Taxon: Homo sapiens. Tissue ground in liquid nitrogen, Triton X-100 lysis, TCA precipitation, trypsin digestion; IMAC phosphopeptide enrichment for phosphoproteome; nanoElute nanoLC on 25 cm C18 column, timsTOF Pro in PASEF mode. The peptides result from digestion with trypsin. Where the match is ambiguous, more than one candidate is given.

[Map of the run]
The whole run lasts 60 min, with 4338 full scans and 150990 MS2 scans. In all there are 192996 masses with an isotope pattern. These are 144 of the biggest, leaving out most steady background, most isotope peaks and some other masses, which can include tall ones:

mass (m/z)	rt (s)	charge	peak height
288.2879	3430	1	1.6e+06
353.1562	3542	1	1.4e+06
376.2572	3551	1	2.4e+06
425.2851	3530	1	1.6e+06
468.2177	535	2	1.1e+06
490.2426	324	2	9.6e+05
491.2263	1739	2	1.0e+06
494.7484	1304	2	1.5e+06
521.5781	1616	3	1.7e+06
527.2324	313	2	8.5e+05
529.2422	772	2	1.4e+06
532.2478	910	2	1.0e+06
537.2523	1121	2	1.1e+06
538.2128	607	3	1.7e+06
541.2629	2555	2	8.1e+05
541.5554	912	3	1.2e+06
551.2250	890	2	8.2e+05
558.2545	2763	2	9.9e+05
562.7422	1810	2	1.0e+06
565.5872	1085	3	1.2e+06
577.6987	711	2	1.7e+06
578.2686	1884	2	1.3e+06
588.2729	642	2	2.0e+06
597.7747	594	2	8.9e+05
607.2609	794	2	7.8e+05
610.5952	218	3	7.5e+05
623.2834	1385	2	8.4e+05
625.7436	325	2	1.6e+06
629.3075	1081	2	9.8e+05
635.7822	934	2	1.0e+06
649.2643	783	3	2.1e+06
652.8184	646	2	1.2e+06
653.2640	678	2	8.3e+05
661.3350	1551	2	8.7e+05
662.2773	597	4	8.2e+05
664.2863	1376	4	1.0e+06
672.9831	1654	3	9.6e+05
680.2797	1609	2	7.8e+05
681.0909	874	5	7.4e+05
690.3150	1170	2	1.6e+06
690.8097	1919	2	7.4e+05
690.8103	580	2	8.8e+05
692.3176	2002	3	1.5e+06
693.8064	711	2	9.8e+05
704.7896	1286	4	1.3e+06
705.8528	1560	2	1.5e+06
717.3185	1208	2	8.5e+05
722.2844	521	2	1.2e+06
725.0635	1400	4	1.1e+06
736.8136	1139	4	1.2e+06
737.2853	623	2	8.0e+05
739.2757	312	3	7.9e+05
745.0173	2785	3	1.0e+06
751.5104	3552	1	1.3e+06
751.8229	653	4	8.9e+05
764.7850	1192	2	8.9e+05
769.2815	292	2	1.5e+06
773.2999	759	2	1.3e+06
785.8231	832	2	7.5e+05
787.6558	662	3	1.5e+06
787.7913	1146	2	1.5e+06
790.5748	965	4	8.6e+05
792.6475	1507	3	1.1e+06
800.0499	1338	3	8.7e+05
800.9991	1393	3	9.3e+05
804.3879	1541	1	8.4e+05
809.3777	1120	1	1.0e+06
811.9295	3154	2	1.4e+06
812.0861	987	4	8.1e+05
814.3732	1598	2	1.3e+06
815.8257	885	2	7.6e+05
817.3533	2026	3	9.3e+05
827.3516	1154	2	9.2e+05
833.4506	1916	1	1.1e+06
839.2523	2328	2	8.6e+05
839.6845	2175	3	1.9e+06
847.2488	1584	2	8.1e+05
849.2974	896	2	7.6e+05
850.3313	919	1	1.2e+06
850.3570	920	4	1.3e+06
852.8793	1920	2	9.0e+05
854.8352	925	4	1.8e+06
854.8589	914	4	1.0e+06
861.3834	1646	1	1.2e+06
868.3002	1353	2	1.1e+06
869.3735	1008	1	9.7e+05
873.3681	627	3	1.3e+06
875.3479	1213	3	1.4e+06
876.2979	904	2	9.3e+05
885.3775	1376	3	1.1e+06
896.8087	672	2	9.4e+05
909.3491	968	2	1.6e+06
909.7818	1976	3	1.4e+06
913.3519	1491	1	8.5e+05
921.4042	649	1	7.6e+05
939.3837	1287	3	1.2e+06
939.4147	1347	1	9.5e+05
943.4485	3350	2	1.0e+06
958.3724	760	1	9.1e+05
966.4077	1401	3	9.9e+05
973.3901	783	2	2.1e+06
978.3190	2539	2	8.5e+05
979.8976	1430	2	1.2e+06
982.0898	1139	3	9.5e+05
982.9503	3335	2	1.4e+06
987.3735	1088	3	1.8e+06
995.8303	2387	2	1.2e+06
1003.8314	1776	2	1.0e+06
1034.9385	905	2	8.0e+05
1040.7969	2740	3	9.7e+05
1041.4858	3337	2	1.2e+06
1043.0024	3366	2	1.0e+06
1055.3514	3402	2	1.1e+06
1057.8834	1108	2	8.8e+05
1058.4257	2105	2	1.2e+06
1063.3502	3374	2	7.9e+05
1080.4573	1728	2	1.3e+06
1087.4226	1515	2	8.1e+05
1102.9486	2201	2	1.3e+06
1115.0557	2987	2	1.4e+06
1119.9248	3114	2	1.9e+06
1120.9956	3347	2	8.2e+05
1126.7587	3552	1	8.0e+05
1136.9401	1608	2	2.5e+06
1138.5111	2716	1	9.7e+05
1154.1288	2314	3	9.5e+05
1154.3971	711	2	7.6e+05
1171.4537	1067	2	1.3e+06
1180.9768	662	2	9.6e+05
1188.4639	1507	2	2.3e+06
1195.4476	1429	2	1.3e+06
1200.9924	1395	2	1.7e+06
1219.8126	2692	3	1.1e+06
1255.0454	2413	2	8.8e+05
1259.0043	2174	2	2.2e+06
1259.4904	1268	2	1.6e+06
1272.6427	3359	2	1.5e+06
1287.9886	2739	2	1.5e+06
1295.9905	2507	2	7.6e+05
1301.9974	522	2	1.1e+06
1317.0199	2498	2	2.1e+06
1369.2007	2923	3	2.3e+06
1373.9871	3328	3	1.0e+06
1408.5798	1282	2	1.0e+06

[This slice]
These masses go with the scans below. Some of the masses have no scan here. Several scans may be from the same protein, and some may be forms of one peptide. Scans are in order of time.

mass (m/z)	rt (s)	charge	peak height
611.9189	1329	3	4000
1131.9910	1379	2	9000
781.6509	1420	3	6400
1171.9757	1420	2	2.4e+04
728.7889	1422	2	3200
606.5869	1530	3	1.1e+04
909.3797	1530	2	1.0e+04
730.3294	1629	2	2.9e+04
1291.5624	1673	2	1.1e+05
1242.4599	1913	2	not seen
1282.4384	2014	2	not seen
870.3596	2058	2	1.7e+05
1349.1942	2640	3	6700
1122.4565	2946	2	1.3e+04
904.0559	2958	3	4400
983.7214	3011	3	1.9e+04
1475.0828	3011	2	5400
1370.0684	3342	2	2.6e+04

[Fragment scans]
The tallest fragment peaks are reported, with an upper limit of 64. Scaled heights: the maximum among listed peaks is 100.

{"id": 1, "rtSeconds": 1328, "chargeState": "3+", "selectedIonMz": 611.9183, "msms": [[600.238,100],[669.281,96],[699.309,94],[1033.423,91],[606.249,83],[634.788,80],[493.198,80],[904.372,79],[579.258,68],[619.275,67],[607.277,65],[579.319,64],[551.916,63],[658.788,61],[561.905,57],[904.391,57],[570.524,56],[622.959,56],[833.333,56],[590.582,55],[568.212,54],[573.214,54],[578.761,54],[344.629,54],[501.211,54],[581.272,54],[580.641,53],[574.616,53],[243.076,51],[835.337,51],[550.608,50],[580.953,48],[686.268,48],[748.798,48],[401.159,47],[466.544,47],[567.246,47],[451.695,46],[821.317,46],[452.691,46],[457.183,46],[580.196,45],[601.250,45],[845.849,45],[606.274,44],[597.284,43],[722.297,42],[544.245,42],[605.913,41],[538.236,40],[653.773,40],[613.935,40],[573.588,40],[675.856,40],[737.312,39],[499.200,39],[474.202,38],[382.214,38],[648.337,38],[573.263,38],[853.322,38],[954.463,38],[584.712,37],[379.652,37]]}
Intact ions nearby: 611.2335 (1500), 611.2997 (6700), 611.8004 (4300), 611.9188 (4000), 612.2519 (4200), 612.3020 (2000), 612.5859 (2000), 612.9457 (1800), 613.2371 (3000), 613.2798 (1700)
Peak labels: 579.32 = y5, 833.33 = y7 +SS(ph), 904.39 = y8 +A, 452.69 = y8(2+), 1033.42 = y9 +E, 653.77 = y11(2+) +C(cam)L, 722.30 = y12(2+) +H, 853.32 = y14(2+) +DM(ox), 344.63 = b5(2+), 501.21 = b8(2+) +LEA, 648.34 = y6-H3PO4, 457.18 = b7-NH3(2+), 835.34 = b14-H2O(2+), 579.26 = parent-H3PO4(3+), 605.91 = parent-H2O(3+), 606.25 = parent-NH3(3+), 474.20 = int C(cam)LEA
Proposed sequence: KDM(ox)HC(cam)LEASS(ph)PTFSK [0.80] / KDM(ox)HC(cam)LEAS(ph)SPTFSK [0.10] / KDM(ox)HC(cam)LEASSPTFS(ph)K [0.05]

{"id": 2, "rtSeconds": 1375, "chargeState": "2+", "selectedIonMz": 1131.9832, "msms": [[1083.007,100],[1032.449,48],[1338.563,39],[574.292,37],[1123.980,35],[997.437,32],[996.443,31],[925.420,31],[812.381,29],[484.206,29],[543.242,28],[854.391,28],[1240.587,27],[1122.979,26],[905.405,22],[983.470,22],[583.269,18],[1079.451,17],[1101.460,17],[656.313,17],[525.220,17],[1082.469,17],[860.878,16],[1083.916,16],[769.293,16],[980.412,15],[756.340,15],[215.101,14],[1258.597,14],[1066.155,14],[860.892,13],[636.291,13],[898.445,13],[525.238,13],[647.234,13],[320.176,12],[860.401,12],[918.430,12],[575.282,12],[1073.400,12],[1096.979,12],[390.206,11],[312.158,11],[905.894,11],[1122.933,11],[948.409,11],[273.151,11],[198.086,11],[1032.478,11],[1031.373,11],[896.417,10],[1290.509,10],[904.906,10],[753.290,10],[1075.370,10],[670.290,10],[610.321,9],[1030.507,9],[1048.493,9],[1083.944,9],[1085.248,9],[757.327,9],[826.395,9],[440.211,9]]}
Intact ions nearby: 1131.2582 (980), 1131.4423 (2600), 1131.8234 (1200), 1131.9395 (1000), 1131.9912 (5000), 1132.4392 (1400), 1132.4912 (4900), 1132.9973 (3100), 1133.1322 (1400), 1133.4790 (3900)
Peak labels: 390.21 = y4, 574.29 = y6 +PS, 1338.56 = y13, 860.88 = y17(2+), 996.44 = y20(2+) +PSS, 543.24 = b6, 854.39 = b9 +PDV, 925.42 = b10 +A, 1240.59 = y13-H3PO4, 656.31 = y14-H3PO4(2+), 525.24 = b6-H2O, 826.40 = a9, 1083.01 = parent-H3PO4(2+), 1122.98 = parent-H2O(2+), 484.21 = int PSSPD, 583.27 = int PSSPDV
Proposed sequence: AEAPSSPDVAPAGKEDS(ph)PSASGR [0.90]

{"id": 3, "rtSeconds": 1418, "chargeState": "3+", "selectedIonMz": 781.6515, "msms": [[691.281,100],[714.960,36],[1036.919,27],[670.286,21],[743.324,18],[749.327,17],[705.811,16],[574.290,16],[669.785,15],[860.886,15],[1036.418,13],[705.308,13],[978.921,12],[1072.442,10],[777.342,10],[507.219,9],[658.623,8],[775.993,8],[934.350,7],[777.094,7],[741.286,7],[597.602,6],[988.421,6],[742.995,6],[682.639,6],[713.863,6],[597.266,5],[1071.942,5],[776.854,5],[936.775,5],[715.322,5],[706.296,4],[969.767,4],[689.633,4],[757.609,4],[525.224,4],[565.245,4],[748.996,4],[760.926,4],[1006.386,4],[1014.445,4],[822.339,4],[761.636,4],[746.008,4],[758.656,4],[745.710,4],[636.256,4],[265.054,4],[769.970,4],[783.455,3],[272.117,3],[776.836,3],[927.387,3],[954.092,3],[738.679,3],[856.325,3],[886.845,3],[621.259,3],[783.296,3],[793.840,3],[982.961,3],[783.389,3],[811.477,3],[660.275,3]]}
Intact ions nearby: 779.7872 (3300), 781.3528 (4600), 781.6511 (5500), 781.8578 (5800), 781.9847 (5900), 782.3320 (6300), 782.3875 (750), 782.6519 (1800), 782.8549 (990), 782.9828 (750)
Relative to scan 2, this peptide measures about 79.98 Da heavier. The peaks in common include that scan's y6 and y17(2+). Moved by the same mass, divided by the ion's charge: scan 2's y20(2+) to 1036.42.
Peak labels: 574.29 = y6, 741.29 = y7 +S(ph), 856.33 = y8 +D, 621.26 = y12(2+), 669.79 = y13(2+) +P, 705.31 = y14(2+) +A, 860.89 = y17(2+) +PDV, 1036.42 = y20(2+) +PSS(ph), 691.28 = y20(3+), 1071.94 = y21(2+) +A, 714.96 = y21(3+), 934.35 = b9, 525.22 = b6-H3PO4, 749.00 = parent-H3PO4(3+), 775.99 = parent-NH3(3+), 670.29 = y13(2+) M+1, 705.81 = y14(2+) M+1, 1036.92 = y20(2+) M+1, 1072.44 = y21(2+) M+1
Proposed sequence: AEAPSS(ph)PDVAPAGKEDS(ph)PSASGR [0.70] / AEAPS(ph)SPDVAPAGKEDS(ph)PSASGR [0.20]

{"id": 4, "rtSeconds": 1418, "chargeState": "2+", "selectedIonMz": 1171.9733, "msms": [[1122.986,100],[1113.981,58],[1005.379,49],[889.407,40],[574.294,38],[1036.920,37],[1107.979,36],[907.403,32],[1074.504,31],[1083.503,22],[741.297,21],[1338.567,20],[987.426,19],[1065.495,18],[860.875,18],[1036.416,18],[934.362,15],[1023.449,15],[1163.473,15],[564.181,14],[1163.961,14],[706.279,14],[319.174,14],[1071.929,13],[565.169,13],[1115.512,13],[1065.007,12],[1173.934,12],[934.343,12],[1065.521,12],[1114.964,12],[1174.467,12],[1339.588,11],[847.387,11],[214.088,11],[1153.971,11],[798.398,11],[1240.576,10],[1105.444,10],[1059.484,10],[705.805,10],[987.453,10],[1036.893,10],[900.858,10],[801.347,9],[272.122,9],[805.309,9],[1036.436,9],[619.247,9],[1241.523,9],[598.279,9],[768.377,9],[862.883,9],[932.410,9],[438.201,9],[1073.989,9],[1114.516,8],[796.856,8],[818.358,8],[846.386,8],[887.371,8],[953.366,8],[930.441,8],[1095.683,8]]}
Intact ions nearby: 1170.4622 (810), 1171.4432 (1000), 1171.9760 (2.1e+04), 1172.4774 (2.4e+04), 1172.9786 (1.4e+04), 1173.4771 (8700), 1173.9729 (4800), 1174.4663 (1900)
Peak labels: 319.17 = y3 +SGR, 574.29 = y6 +PSA, 741.30 = y7 +S(ph), 1241.52 = y12, 1338.57 = y13 +P, 860.88 = y17(2+), 1036.42 = y20(2+) +PSS(ph), 1071.93 = y21(2+) +A, 272.12 = b3 +AEA, 934.36 = b9, 1005.38 = b10 +A, 887.37 = y9-H3PO4, 1240.58 = y13-H3PO4, 987.43 = y20-H3PO4(2+), 438.20 = b5-H2O, 907.40 = b10-H3PO4, 1122.99 = parent-H3PO4(2+), 1163.47 = parent-NH3(2+), 598.28 = int PAGKED, 1036.92 = y20(2+) M+1
Proposed sequence: AEAPSS(ph)PDVAPAGKEDS(ph)PSASGR [0.45] / AEAPS(ph)SPDVAPAGKEDS(ph)PSASGR [0.45]

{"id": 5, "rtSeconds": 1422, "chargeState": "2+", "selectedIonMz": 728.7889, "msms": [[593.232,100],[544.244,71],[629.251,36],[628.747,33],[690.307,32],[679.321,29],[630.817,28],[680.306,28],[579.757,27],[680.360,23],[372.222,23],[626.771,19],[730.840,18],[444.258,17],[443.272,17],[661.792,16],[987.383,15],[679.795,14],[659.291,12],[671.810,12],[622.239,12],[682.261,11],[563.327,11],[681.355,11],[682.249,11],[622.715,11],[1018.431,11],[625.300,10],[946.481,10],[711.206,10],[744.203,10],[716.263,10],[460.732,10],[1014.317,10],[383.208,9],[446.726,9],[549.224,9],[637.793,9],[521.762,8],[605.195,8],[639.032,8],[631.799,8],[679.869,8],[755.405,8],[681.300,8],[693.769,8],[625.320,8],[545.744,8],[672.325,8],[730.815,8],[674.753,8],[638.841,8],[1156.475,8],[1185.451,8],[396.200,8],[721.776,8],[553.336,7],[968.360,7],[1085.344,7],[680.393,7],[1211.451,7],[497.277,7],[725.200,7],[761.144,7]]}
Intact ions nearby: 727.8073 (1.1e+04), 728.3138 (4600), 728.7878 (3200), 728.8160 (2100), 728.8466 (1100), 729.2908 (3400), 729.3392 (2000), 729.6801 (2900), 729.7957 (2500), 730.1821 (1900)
Peak labels: 372.22 = y4, 1185.45 = y11, 593.23 = y11(2+), 628.75 = y12(2+) +A, 1014.32 = b9, 1085.34 = b10 +A, 544.24 = y11-H3PO4(2+), 579.76 = y12-H3PO4(2+), 605.20 = b6-H3PO4, 987.38 = b10-H3PO4, 679.80 = parent-H3PO4(2+), 629.25 = y12(2+) M+1
Proposed sequence: AEAPS(ph)S(ph)PDVAPAGK [0.90]

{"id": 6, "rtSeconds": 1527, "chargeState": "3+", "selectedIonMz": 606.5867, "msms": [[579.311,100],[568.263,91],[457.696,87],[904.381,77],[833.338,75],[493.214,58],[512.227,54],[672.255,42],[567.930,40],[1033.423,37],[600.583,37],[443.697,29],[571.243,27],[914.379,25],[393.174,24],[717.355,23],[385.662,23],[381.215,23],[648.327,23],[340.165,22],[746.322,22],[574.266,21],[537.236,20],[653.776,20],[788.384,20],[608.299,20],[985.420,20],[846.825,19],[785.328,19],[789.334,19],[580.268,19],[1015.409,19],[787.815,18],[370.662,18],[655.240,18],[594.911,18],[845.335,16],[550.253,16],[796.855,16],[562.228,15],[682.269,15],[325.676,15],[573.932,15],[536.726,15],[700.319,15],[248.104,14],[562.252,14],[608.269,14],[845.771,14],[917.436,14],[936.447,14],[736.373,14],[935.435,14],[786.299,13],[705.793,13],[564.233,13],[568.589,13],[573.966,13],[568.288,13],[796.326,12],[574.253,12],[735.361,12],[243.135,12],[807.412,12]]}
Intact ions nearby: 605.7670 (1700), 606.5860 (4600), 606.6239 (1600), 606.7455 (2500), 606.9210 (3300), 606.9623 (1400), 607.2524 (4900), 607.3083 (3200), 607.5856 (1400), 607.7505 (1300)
Peak labels: 381.22 = y3 +FSK, 579.31 = y5 +PT, 746.32 = y6 +S(ph), 833.34 = y7 +S, 904.38 = y8 +A, 1033.42 = y9 +E, 653.78 = y11(2+) +C(cam)L, 787.82 = y13(2+) +MH, 845.34 = y14(2+) +D, 512.23 = b4, 672.26 = b5 +C(cam), 785.33 = b6 +L, 393.17 = b6(2+), 914.38 = b7 +E, 457.70 = b7(2+), 985.42 = b8 +A, 493.21 = b8(2+), 536.73 = b9(2+) +S, 648.33 = y6-H3PO4, 735.36 = y7-H3PO4, 443.70 = y8-H2O(2+), 935.44 = y9-H3PO4, 1015.41 = y9-H2O, 248.10 = b4-NH3(2+), 655.24 = b5-NH3, 571.24 = b10-H3PO4(2+), 573.93 = parent-H3PO4(3+), 600.58 = parent-H2O(3+), 243.14 = int LE, 574.27 = parent-H3PO4(3+) M+1, 936.45 = y9-H3PO4 M+1
Proposed sequence: KDMHC(cam)LEASS(ph)PTFSK [0.98]

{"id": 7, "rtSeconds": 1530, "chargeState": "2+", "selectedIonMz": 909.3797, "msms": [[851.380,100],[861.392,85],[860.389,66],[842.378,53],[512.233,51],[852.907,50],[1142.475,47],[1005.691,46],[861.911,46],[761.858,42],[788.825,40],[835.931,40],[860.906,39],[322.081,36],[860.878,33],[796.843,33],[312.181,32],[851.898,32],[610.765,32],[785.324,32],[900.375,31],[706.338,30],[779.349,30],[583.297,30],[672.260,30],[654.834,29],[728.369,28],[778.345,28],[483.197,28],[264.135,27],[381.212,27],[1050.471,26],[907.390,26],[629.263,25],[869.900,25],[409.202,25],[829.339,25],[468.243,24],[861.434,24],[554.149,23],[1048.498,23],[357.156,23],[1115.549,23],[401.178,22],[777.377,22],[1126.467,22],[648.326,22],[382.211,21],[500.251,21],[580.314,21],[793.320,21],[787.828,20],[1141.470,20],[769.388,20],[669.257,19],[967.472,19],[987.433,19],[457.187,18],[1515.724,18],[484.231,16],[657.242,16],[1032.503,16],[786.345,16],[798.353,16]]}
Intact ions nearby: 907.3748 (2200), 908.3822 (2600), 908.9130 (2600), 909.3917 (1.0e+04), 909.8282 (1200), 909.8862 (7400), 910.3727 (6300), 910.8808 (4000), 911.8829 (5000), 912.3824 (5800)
The same neutral mass as scan 6, in a different charge state and at about the same time. A modification may sit on another residue here, which would move the fragments between the two sites. The peaks in common include that scan's b4, b5, y3 and y13(2+).
Peak labels: 381.21 = y3 +FSK, 787.83 = y13(2+), 512.23 = b4, 672.26 = b5 +C(cam), 648.33 = y6-H2O, 357.16 = b3-H2O, 1141.47 = b10-H3PO4, 484.23 = a4, 860.39 = parent-H3PO4(2+), 900.38 = parent-H2O(2+)
Proposed sequence: KDMHC(cam)LEAS(ph)SPTFSK [0.50] / KDMHC(cam)LEASS(ph)PTFSK [0.30] / KDMHC(cam)LEASSPT(ph)FSK [0.05]

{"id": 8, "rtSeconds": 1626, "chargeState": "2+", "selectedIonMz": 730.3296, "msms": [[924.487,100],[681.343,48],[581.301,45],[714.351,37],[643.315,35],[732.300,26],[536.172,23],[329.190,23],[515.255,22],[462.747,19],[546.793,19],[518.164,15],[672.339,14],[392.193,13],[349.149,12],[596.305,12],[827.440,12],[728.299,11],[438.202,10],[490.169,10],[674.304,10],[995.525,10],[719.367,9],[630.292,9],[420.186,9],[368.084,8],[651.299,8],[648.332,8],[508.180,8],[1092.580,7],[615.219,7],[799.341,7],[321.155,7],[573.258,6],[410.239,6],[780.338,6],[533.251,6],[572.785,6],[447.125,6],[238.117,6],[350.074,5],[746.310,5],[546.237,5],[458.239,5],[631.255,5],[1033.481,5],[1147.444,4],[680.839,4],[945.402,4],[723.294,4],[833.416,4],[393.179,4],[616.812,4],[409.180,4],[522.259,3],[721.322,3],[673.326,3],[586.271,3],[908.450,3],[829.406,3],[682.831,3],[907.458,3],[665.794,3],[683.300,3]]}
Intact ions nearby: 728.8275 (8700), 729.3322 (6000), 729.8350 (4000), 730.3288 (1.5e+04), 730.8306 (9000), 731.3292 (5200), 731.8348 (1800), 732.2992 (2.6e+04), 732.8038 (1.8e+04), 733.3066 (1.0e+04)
Peak labels: 329.19 = y3 +PGR, 458.24 = y4 +E, 515.26 = y5 +G, 643.32 = y6 +Q, 714.35 = y7 +A, 827.44 = y8 +L, 924.49 = y9 +P, 462.75 = y9(2+), 995.53 = y10 +A, 1092.58 = y11 +P, 546.79 = y11(2+), 630.29 = y12(2+) +S(ph), 368.08 = b3 +EAS(ph), 536.17 = b5 +PA, 746.31 = b7 +PL, 945.40 = b9 +AQ, 907.46 = y9-NH3, 581.30 = y12-H3PO4(2+), 350.07 = b3-H2O, 447.13 = b4-H2O, 438.20 = b5-H3PO4, 518.16 = b5-H2O, 615.22 = b6-H2O, 648.33 = b7-H3PO4, 728.30 = b7-H2O, 719.37 = b8-H3PO4, 799.34 = b8-H2O, 508.18 = a5, 681.34 = parent-H3PO4(2+), 721.32 = parent-H2O(2+), 410.24 = int PLAQ, 596.31 = int PLAQGE
Proposed sequence: EAS(ph)PAPLAQGEPGR [0.99]

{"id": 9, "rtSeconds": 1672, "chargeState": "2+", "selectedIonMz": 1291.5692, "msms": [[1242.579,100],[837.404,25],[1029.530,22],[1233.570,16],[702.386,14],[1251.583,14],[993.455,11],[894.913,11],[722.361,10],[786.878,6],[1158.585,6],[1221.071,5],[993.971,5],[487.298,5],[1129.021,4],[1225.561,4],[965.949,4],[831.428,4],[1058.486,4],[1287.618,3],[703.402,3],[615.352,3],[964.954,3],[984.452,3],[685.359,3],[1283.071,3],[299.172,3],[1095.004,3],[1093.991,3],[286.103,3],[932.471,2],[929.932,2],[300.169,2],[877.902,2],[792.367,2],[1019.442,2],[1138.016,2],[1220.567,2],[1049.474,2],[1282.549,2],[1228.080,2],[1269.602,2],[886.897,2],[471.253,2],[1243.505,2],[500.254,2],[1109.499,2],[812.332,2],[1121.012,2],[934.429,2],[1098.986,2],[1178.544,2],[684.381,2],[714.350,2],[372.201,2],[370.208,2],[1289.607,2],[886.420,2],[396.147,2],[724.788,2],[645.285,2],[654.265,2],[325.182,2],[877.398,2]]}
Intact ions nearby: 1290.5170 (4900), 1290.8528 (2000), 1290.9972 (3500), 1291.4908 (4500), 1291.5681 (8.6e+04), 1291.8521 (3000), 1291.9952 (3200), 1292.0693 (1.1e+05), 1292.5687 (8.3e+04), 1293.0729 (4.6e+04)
Peak labels: 487.30 = y5, 615.35 = y6 +Q, 702.39 = y7 +S, 831.43 = y8 +E, 932.47 = y9 +T, 1029.53 = y10 +P, 1158.59 = y11 +E, 1287.62 = y12 +E, 722.36 = y13(2+) +R, 786.88 = y14(2+) +E, 837.40 = y15(2+) +T, 894.91 = y16(2+) +D, 299.17 = b4, 370.21 = b5 +A, 300.17 = y3-NH3, 684.38 = y7-H2O, 685.36 = y7-NH3, 1269.60 = y12-H2O, 886.42 = y16-NH3(2+), 964.95 = y18-H3PO4(2+), 993.46 = y19-H3PO4(2+), 1129.02 = y22-H3PO4(2+), 1178.54 = y23-H3PO4(2+), 1242.58 = parent-H3PO4(2+), 1282.55 = parent-H2O(2+), 1283.07 = parent-NH3(2+)
Proposed sequence: GAVAAEGAS(ph)DTEREEPTESQGLAAR [0.98]

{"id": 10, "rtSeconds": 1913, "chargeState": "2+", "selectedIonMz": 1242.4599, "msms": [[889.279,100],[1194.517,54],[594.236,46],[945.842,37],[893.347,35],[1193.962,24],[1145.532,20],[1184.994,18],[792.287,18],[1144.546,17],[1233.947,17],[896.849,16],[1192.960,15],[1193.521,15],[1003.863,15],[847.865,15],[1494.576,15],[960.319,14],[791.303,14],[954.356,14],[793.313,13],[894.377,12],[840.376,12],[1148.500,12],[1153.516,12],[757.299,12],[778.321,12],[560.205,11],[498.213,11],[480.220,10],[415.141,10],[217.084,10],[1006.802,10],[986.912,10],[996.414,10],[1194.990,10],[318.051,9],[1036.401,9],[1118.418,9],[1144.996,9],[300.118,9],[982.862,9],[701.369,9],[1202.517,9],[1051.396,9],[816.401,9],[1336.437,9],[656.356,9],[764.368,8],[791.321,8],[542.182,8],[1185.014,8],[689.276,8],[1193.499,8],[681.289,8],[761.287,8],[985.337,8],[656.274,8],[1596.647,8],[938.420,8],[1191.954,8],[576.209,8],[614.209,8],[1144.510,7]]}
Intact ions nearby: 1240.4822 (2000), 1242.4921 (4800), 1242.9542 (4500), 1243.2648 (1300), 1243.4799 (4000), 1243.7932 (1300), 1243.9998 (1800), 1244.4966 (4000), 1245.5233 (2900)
Peak labels: 889.28 = y7, 960.32 = y8 +A, 1336.44 = y12, 945.84 = y18(2+), 217.08 = b2 +SE, 594.24 = b5 +VYD, 778.32 = b7 +PS, 893.35 = b8 +D, 791.30 = y7-H3PO4, 1036.40 = y10-H3PO4, 896.85 = y18-H3PO4(2+), 954.36 = y19-H3PO4(2+), 1233.95 = parent-NH3(2+), 300.12 = int DPS, 415.14 = int DPSD, 498.21 = int PSDPT
Proposed sequence: SEVYDPSDPTGSDSSAPGS(ph)S(ph)PER [0.90]

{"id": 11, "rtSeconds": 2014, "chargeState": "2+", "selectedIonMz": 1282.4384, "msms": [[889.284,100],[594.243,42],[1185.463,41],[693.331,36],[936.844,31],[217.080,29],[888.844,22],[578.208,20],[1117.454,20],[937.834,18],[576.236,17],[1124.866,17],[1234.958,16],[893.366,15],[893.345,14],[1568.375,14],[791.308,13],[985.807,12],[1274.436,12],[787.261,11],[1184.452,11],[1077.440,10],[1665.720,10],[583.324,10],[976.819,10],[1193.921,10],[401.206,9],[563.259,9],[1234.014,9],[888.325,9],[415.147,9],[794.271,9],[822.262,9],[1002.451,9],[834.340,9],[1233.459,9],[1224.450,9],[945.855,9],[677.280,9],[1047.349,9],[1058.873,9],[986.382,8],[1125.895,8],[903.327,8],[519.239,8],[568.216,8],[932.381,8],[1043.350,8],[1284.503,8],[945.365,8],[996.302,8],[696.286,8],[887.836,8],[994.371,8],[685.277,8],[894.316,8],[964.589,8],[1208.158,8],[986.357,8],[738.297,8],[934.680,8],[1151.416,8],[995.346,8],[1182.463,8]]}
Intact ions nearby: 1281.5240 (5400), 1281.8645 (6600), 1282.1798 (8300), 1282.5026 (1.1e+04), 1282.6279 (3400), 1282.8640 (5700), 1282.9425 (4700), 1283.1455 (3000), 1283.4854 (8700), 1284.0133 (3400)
Against scan 10, the neutral mass is about 79.96 Da heavier. Recurring here: scan 10's b2, b5, b8 and y7. Moved by the same mass, divided by the ion's charge: that scan's y18(2+) to 985.81.
Peak labels: 568.22 = y4, 889.28 = y7 +PGS(ph), 1047.35 = y9 +SA, 985.81 = y18(2+), 1043.35 = y19(2+) +D, 1124.87 = y20(2+) +Y, 217.08 = b2 +SE, 594.24 = b5 +VYD, 893.35 = b8 +PSD, 791.31 = y7-H3PO4, 1151.42 = y11-H3PO4, 888.33 = y17-H3PO4(2+), 936.84 = y18-H3PO4(2+), 976.82 = y18-H2O(2+), 994.37 = y19-H3PO4(2+), 576.24 = b5-H2O, 1233.46 = parent-H3PO4(2+), 415.15 = int DPSD
Proposed sequence: SEVYDPSDPTGS(ph)DSSAPGS(ph)S(ph)PER [0.55] / SEVYDPSDPTGSDS(ph)SAPGS(ph)S(ph)PER [0.20] / SEVYDPSDPT(ph)GSDSSAPGS(ph)S(ph)PER [0.10]

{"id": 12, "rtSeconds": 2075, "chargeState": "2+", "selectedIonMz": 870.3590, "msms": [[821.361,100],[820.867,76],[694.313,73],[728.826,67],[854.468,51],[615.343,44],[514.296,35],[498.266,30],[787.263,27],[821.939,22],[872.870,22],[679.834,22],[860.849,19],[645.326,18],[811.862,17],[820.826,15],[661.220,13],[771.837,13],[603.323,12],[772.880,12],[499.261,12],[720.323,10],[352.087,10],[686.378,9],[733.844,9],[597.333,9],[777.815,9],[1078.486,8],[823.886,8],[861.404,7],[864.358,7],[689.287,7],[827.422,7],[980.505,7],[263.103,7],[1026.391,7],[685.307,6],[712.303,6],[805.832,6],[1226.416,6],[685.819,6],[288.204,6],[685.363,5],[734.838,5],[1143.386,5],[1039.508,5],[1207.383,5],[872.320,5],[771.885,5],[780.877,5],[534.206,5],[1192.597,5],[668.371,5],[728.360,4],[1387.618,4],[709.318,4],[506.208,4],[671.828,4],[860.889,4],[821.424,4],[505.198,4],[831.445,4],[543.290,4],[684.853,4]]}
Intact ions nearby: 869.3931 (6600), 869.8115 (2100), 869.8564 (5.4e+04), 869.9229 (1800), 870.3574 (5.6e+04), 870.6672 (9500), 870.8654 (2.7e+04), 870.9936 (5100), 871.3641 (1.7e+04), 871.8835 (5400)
Peak labels: none made
Proposed sequence: unassigned

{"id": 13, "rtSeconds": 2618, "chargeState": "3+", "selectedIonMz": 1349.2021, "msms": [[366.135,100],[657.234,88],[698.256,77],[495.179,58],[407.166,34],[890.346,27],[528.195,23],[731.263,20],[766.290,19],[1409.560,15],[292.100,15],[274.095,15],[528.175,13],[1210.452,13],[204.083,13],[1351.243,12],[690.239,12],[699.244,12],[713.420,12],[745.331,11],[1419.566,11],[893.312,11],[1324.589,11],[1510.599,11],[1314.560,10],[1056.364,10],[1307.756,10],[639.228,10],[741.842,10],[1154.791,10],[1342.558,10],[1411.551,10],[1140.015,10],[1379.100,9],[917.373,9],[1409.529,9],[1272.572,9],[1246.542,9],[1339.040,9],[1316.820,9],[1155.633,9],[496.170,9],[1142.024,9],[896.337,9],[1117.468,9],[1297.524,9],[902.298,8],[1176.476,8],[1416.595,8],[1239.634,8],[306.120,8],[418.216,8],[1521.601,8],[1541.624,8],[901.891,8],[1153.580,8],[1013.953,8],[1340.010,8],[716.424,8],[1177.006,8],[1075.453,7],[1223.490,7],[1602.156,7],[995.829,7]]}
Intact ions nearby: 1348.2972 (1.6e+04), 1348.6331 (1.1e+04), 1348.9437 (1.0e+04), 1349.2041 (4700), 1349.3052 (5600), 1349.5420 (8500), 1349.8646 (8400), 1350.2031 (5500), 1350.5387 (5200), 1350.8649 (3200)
Peak labels: none made
Proposed sequence: unidentified

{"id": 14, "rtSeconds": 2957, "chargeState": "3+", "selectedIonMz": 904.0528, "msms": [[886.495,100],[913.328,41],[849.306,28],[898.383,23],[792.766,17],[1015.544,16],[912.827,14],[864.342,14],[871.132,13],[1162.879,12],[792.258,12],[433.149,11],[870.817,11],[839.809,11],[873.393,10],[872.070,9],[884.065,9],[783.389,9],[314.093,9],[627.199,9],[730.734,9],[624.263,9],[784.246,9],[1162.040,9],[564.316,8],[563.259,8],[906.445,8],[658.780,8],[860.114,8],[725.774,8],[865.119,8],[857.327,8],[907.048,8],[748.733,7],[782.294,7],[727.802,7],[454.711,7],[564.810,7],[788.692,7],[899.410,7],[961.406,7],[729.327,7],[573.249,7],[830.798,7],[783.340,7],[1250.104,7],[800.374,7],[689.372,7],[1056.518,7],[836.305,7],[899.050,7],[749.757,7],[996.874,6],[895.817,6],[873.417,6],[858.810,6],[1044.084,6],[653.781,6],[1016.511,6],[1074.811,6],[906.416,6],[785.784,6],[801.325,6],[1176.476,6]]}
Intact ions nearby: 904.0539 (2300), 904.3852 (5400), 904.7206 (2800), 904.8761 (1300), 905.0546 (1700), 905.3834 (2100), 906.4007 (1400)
Peak labels: 886.50 = y8, 564.32 = y10(2+) +LQ, 748.73 = b13(2+), 792.26 = b14(2+) +S, 912.83 = b16(2+) +LQ, 996.87 = b18(2+) +PA, 314.09 = b3-H2O, 839.81 = b15-H2O(2+), 898.38 = parent-NH3(3+), 433.15 = int TEDS, 792.77 = b14(2+) M+1
Proposed sequence: ESDMEHS(ph)PSATEDSLQPATDLLTR [0.30] / ESDMEHSPS(ph)ATEDSLQPATDLLTR [0.10] / ESDMEHSPSATEDS(ph)LQPATDLLTR [0.10]

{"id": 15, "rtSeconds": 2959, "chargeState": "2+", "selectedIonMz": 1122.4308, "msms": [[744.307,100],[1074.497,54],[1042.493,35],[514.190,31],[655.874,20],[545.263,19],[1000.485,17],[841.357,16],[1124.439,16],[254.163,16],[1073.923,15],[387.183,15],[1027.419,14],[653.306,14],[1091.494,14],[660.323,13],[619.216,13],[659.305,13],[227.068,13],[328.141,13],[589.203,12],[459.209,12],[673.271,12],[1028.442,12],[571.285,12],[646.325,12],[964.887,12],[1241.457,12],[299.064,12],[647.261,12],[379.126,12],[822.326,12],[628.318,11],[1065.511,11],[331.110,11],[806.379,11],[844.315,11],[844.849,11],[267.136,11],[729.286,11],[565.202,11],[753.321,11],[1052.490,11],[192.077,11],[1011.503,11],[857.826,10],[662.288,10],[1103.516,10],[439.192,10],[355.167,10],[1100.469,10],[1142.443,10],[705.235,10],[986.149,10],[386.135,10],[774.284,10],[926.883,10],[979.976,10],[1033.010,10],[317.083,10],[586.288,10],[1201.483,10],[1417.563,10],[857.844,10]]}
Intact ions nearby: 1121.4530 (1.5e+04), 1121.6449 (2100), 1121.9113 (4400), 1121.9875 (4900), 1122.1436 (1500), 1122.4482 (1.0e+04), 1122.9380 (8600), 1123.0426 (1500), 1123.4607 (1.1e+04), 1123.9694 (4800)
Peak labels: 267.14 = y2 +TF, 514.19 = y4 +C(cam)S, 729.29 = y7 +GAS, 844.32 = y8 +D, 254.16 = b2 +RP, 744.31 = b6, 841.36 = b7 +P, 1027.42 = b8 +W, 822.33 = b14(2+), 646.33 = b6-H3PO4, 1124.44 = b9-H2O
Proposed sequence: RPS(ph)PPEPWDEEDGASC(cam)STF [0.99]

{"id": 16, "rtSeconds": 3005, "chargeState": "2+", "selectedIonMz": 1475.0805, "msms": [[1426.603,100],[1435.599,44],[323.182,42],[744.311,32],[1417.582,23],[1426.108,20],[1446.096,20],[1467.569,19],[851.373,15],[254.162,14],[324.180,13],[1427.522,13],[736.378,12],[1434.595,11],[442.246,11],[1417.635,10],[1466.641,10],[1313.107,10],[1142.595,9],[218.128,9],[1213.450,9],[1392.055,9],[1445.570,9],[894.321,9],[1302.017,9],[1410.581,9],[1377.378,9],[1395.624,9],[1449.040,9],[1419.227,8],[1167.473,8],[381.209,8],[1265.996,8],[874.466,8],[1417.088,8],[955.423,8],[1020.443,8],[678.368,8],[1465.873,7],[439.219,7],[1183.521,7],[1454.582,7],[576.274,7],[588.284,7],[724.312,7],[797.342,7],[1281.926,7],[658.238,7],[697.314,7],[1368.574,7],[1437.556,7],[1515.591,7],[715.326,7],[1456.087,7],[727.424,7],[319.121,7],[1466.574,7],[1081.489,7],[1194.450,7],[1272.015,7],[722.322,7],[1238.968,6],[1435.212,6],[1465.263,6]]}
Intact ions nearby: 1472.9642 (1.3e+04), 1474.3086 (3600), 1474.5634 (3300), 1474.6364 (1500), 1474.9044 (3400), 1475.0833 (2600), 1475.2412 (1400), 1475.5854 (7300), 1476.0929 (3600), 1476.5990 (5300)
Relative to scan 15, this peptide measures about 705.30 Da heavier. Shared peaks include scan 15's b2 and b6. Shifted by that mass: that scan's y7 to 1434.60 (y13 here).
Peak labels: 724.31 = y6, 1434.60 = y13, 254.16 = b2 +RP, 744.31 = b6, 1515.59 = b12, 955.42 = y8-NH3, 323.18 = b3-H3PO4, 1417.58 = b12-H3PO4, 1426.11 = parent-H3PO4(2+), 1466.57 = parent-NH3(2+), 722.32 = int PPEPWD
Proposed sequence: RPS(ph)PPEPWDEEDGASC(cam)STFFGSEER [0.60]

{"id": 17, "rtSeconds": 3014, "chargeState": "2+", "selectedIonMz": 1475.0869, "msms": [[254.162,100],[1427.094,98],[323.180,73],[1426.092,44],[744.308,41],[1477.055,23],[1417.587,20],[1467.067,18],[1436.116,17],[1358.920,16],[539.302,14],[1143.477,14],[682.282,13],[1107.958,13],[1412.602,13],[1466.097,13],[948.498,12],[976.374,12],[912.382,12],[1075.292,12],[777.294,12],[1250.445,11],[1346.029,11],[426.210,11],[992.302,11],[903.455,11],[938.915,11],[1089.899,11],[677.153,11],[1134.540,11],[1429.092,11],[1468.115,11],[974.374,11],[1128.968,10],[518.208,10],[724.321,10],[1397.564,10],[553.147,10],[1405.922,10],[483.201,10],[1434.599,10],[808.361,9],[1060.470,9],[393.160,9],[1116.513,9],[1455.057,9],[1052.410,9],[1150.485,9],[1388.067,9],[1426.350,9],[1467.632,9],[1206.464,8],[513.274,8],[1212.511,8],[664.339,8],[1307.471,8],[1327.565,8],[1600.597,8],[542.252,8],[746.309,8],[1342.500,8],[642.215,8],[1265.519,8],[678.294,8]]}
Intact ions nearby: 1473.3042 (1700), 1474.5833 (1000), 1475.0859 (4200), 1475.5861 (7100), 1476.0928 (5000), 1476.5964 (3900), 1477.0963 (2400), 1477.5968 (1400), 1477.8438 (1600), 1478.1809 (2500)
Against scan 15, this peptide measures about 705.31 Da heavier. The peaks in common include that scan's b2 and b6. Moved by the same mass: scan 15's y7 to 1434.60 (y13 here).
Peak labels: 724.32 = y6, 1434.60 = y13, 254.16 = b2 +RP, 518.21 = b4 +S(ph)P, 744.31 = b6 +PE, 323.18 = b3-H3PO4, 1417.59 = b12-H3PO4, 1206.46 = b21-H2O(2+), 393.16 = a3, 1426.09 = parent-H3PO4(2+), 1466.10 = parent-H2O(2+)
Proposed sequence: RPS(ph)PPEPWDEEDGASC(cam)STFFGSEER [0.90]

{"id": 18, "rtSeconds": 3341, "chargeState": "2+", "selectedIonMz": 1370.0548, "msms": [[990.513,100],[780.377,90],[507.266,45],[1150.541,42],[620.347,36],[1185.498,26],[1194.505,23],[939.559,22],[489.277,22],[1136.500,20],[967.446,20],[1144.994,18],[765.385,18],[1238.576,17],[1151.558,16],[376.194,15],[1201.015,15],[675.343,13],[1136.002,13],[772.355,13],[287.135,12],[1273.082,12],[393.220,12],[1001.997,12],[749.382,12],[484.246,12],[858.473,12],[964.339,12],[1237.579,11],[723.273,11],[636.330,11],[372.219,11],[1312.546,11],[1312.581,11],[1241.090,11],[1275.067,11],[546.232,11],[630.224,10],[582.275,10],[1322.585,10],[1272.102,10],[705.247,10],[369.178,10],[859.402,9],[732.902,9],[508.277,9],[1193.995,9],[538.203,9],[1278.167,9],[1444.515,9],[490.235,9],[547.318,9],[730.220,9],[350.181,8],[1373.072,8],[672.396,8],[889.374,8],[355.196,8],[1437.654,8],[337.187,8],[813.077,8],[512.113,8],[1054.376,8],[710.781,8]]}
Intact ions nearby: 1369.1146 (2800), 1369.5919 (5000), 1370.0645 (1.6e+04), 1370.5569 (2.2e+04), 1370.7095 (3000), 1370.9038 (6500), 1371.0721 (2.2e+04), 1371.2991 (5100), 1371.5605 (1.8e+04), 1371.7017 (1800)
Peak labels: 393.22 = y3 +AFR, 507.27 = y4 +N, 620.35 = y5 +L, 780.38 = y6 +C(cam), 990.51 = y8 +PI, 1150.54 = y9 +C(cam), 1237.58 = y10 +S, 1437.65 = y12 +AE, 376.19 = y3-NH3, 490.24 = y4-NH3, 772.36 = b8-H3PO4, 1054.38 = b10-H2O, 1238.58 = y10 M+1
Proposed sequence: LEAAGS(ph)FNSDDDAESC(cam)PIC(cam)LNAFR [0.70] / LEAAGSFNS(ph)DDDAESC(cam)PIC(cam)LNAFR [0.20]

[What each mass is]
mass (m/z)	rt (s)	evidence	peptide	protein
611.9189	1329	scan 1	KDM(ox)HC(cam)LEASS(ph)PTFSK (site uncertain)	SETX
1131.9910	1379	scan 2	AEAPSSPDVAPAGKEDS(ph)PSASGR	PHRF1
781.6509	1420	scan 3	AEAPSS(ph)PDVAPAGKEDS(ph)PSASGR (site uncertain)	PHRF1
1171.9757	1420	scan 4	AEAPSS(ph)PDVAPAGKEDS(ph)PSASGR (site uncertain)	PHRF1
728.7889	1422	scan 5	AEAPS(ph)S(ph)PDVAPAGK	PHRF1
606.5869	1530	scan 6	KDMHC(cam)LEASS(ph)PTFSK	SETX
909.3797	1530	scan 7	KDMHC(cam)LEAS(ph)SPTFSK (site uncertain)	SETX
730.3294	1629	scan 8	EAS(ph)PAPLAQGEPGR	PHRF1
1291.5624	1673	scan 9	GAVAAEGAS(ph)DTEREEPTESQGLAAR	PHRF1
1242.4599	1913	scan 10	SEVYDPSDPTGSDSSAPGS(ph)S(ph)PER	PHRF1
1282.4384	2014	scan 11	SEVYDPSDPTGS(ph)DSSAPGS(ph)S(ph)PER (site uncertain)	PHRF1
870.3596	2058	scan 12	unassigned	-
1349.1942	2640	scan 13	unassigned	-
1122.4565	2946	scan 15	RPS(ph)PPEPWDEEDGASC(cam)STF	PHRF1
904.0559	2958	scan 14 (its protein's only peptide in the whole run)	ESDMEHS(ph)PSATEDSLQPATDLLTR (only a guess)	ZFPM2, if the peptide is right (rests on one peptide)
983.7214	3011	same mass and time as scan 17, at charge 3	RPS(ph)PPEPWDEEDGASC(cam)STFFGSEER	PHRF1
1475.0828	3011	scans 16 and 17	RPS(ph)PPEPWDEEDGASC(cam)STFFGSEER	PHRF1
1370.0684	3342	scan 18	LEAAGS(ph)FNSDDDAESC(cam)PIC(cam)LNAFR (site uncertain)	PHRF1

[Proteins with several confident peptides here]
- Scans 2, 3, 4, 5, 8, 9, 10, 11, 15, 17 and 18: 8 peptides of PHD and RING finger domain-containing protein 1 (PHRF1, Q9P1Y6). These scans cover residues 93-116, 827-849, 907-931, 934-958, 1200-1213 and 1355-1377 of its 1649 residues. Scan 16 may belong here too.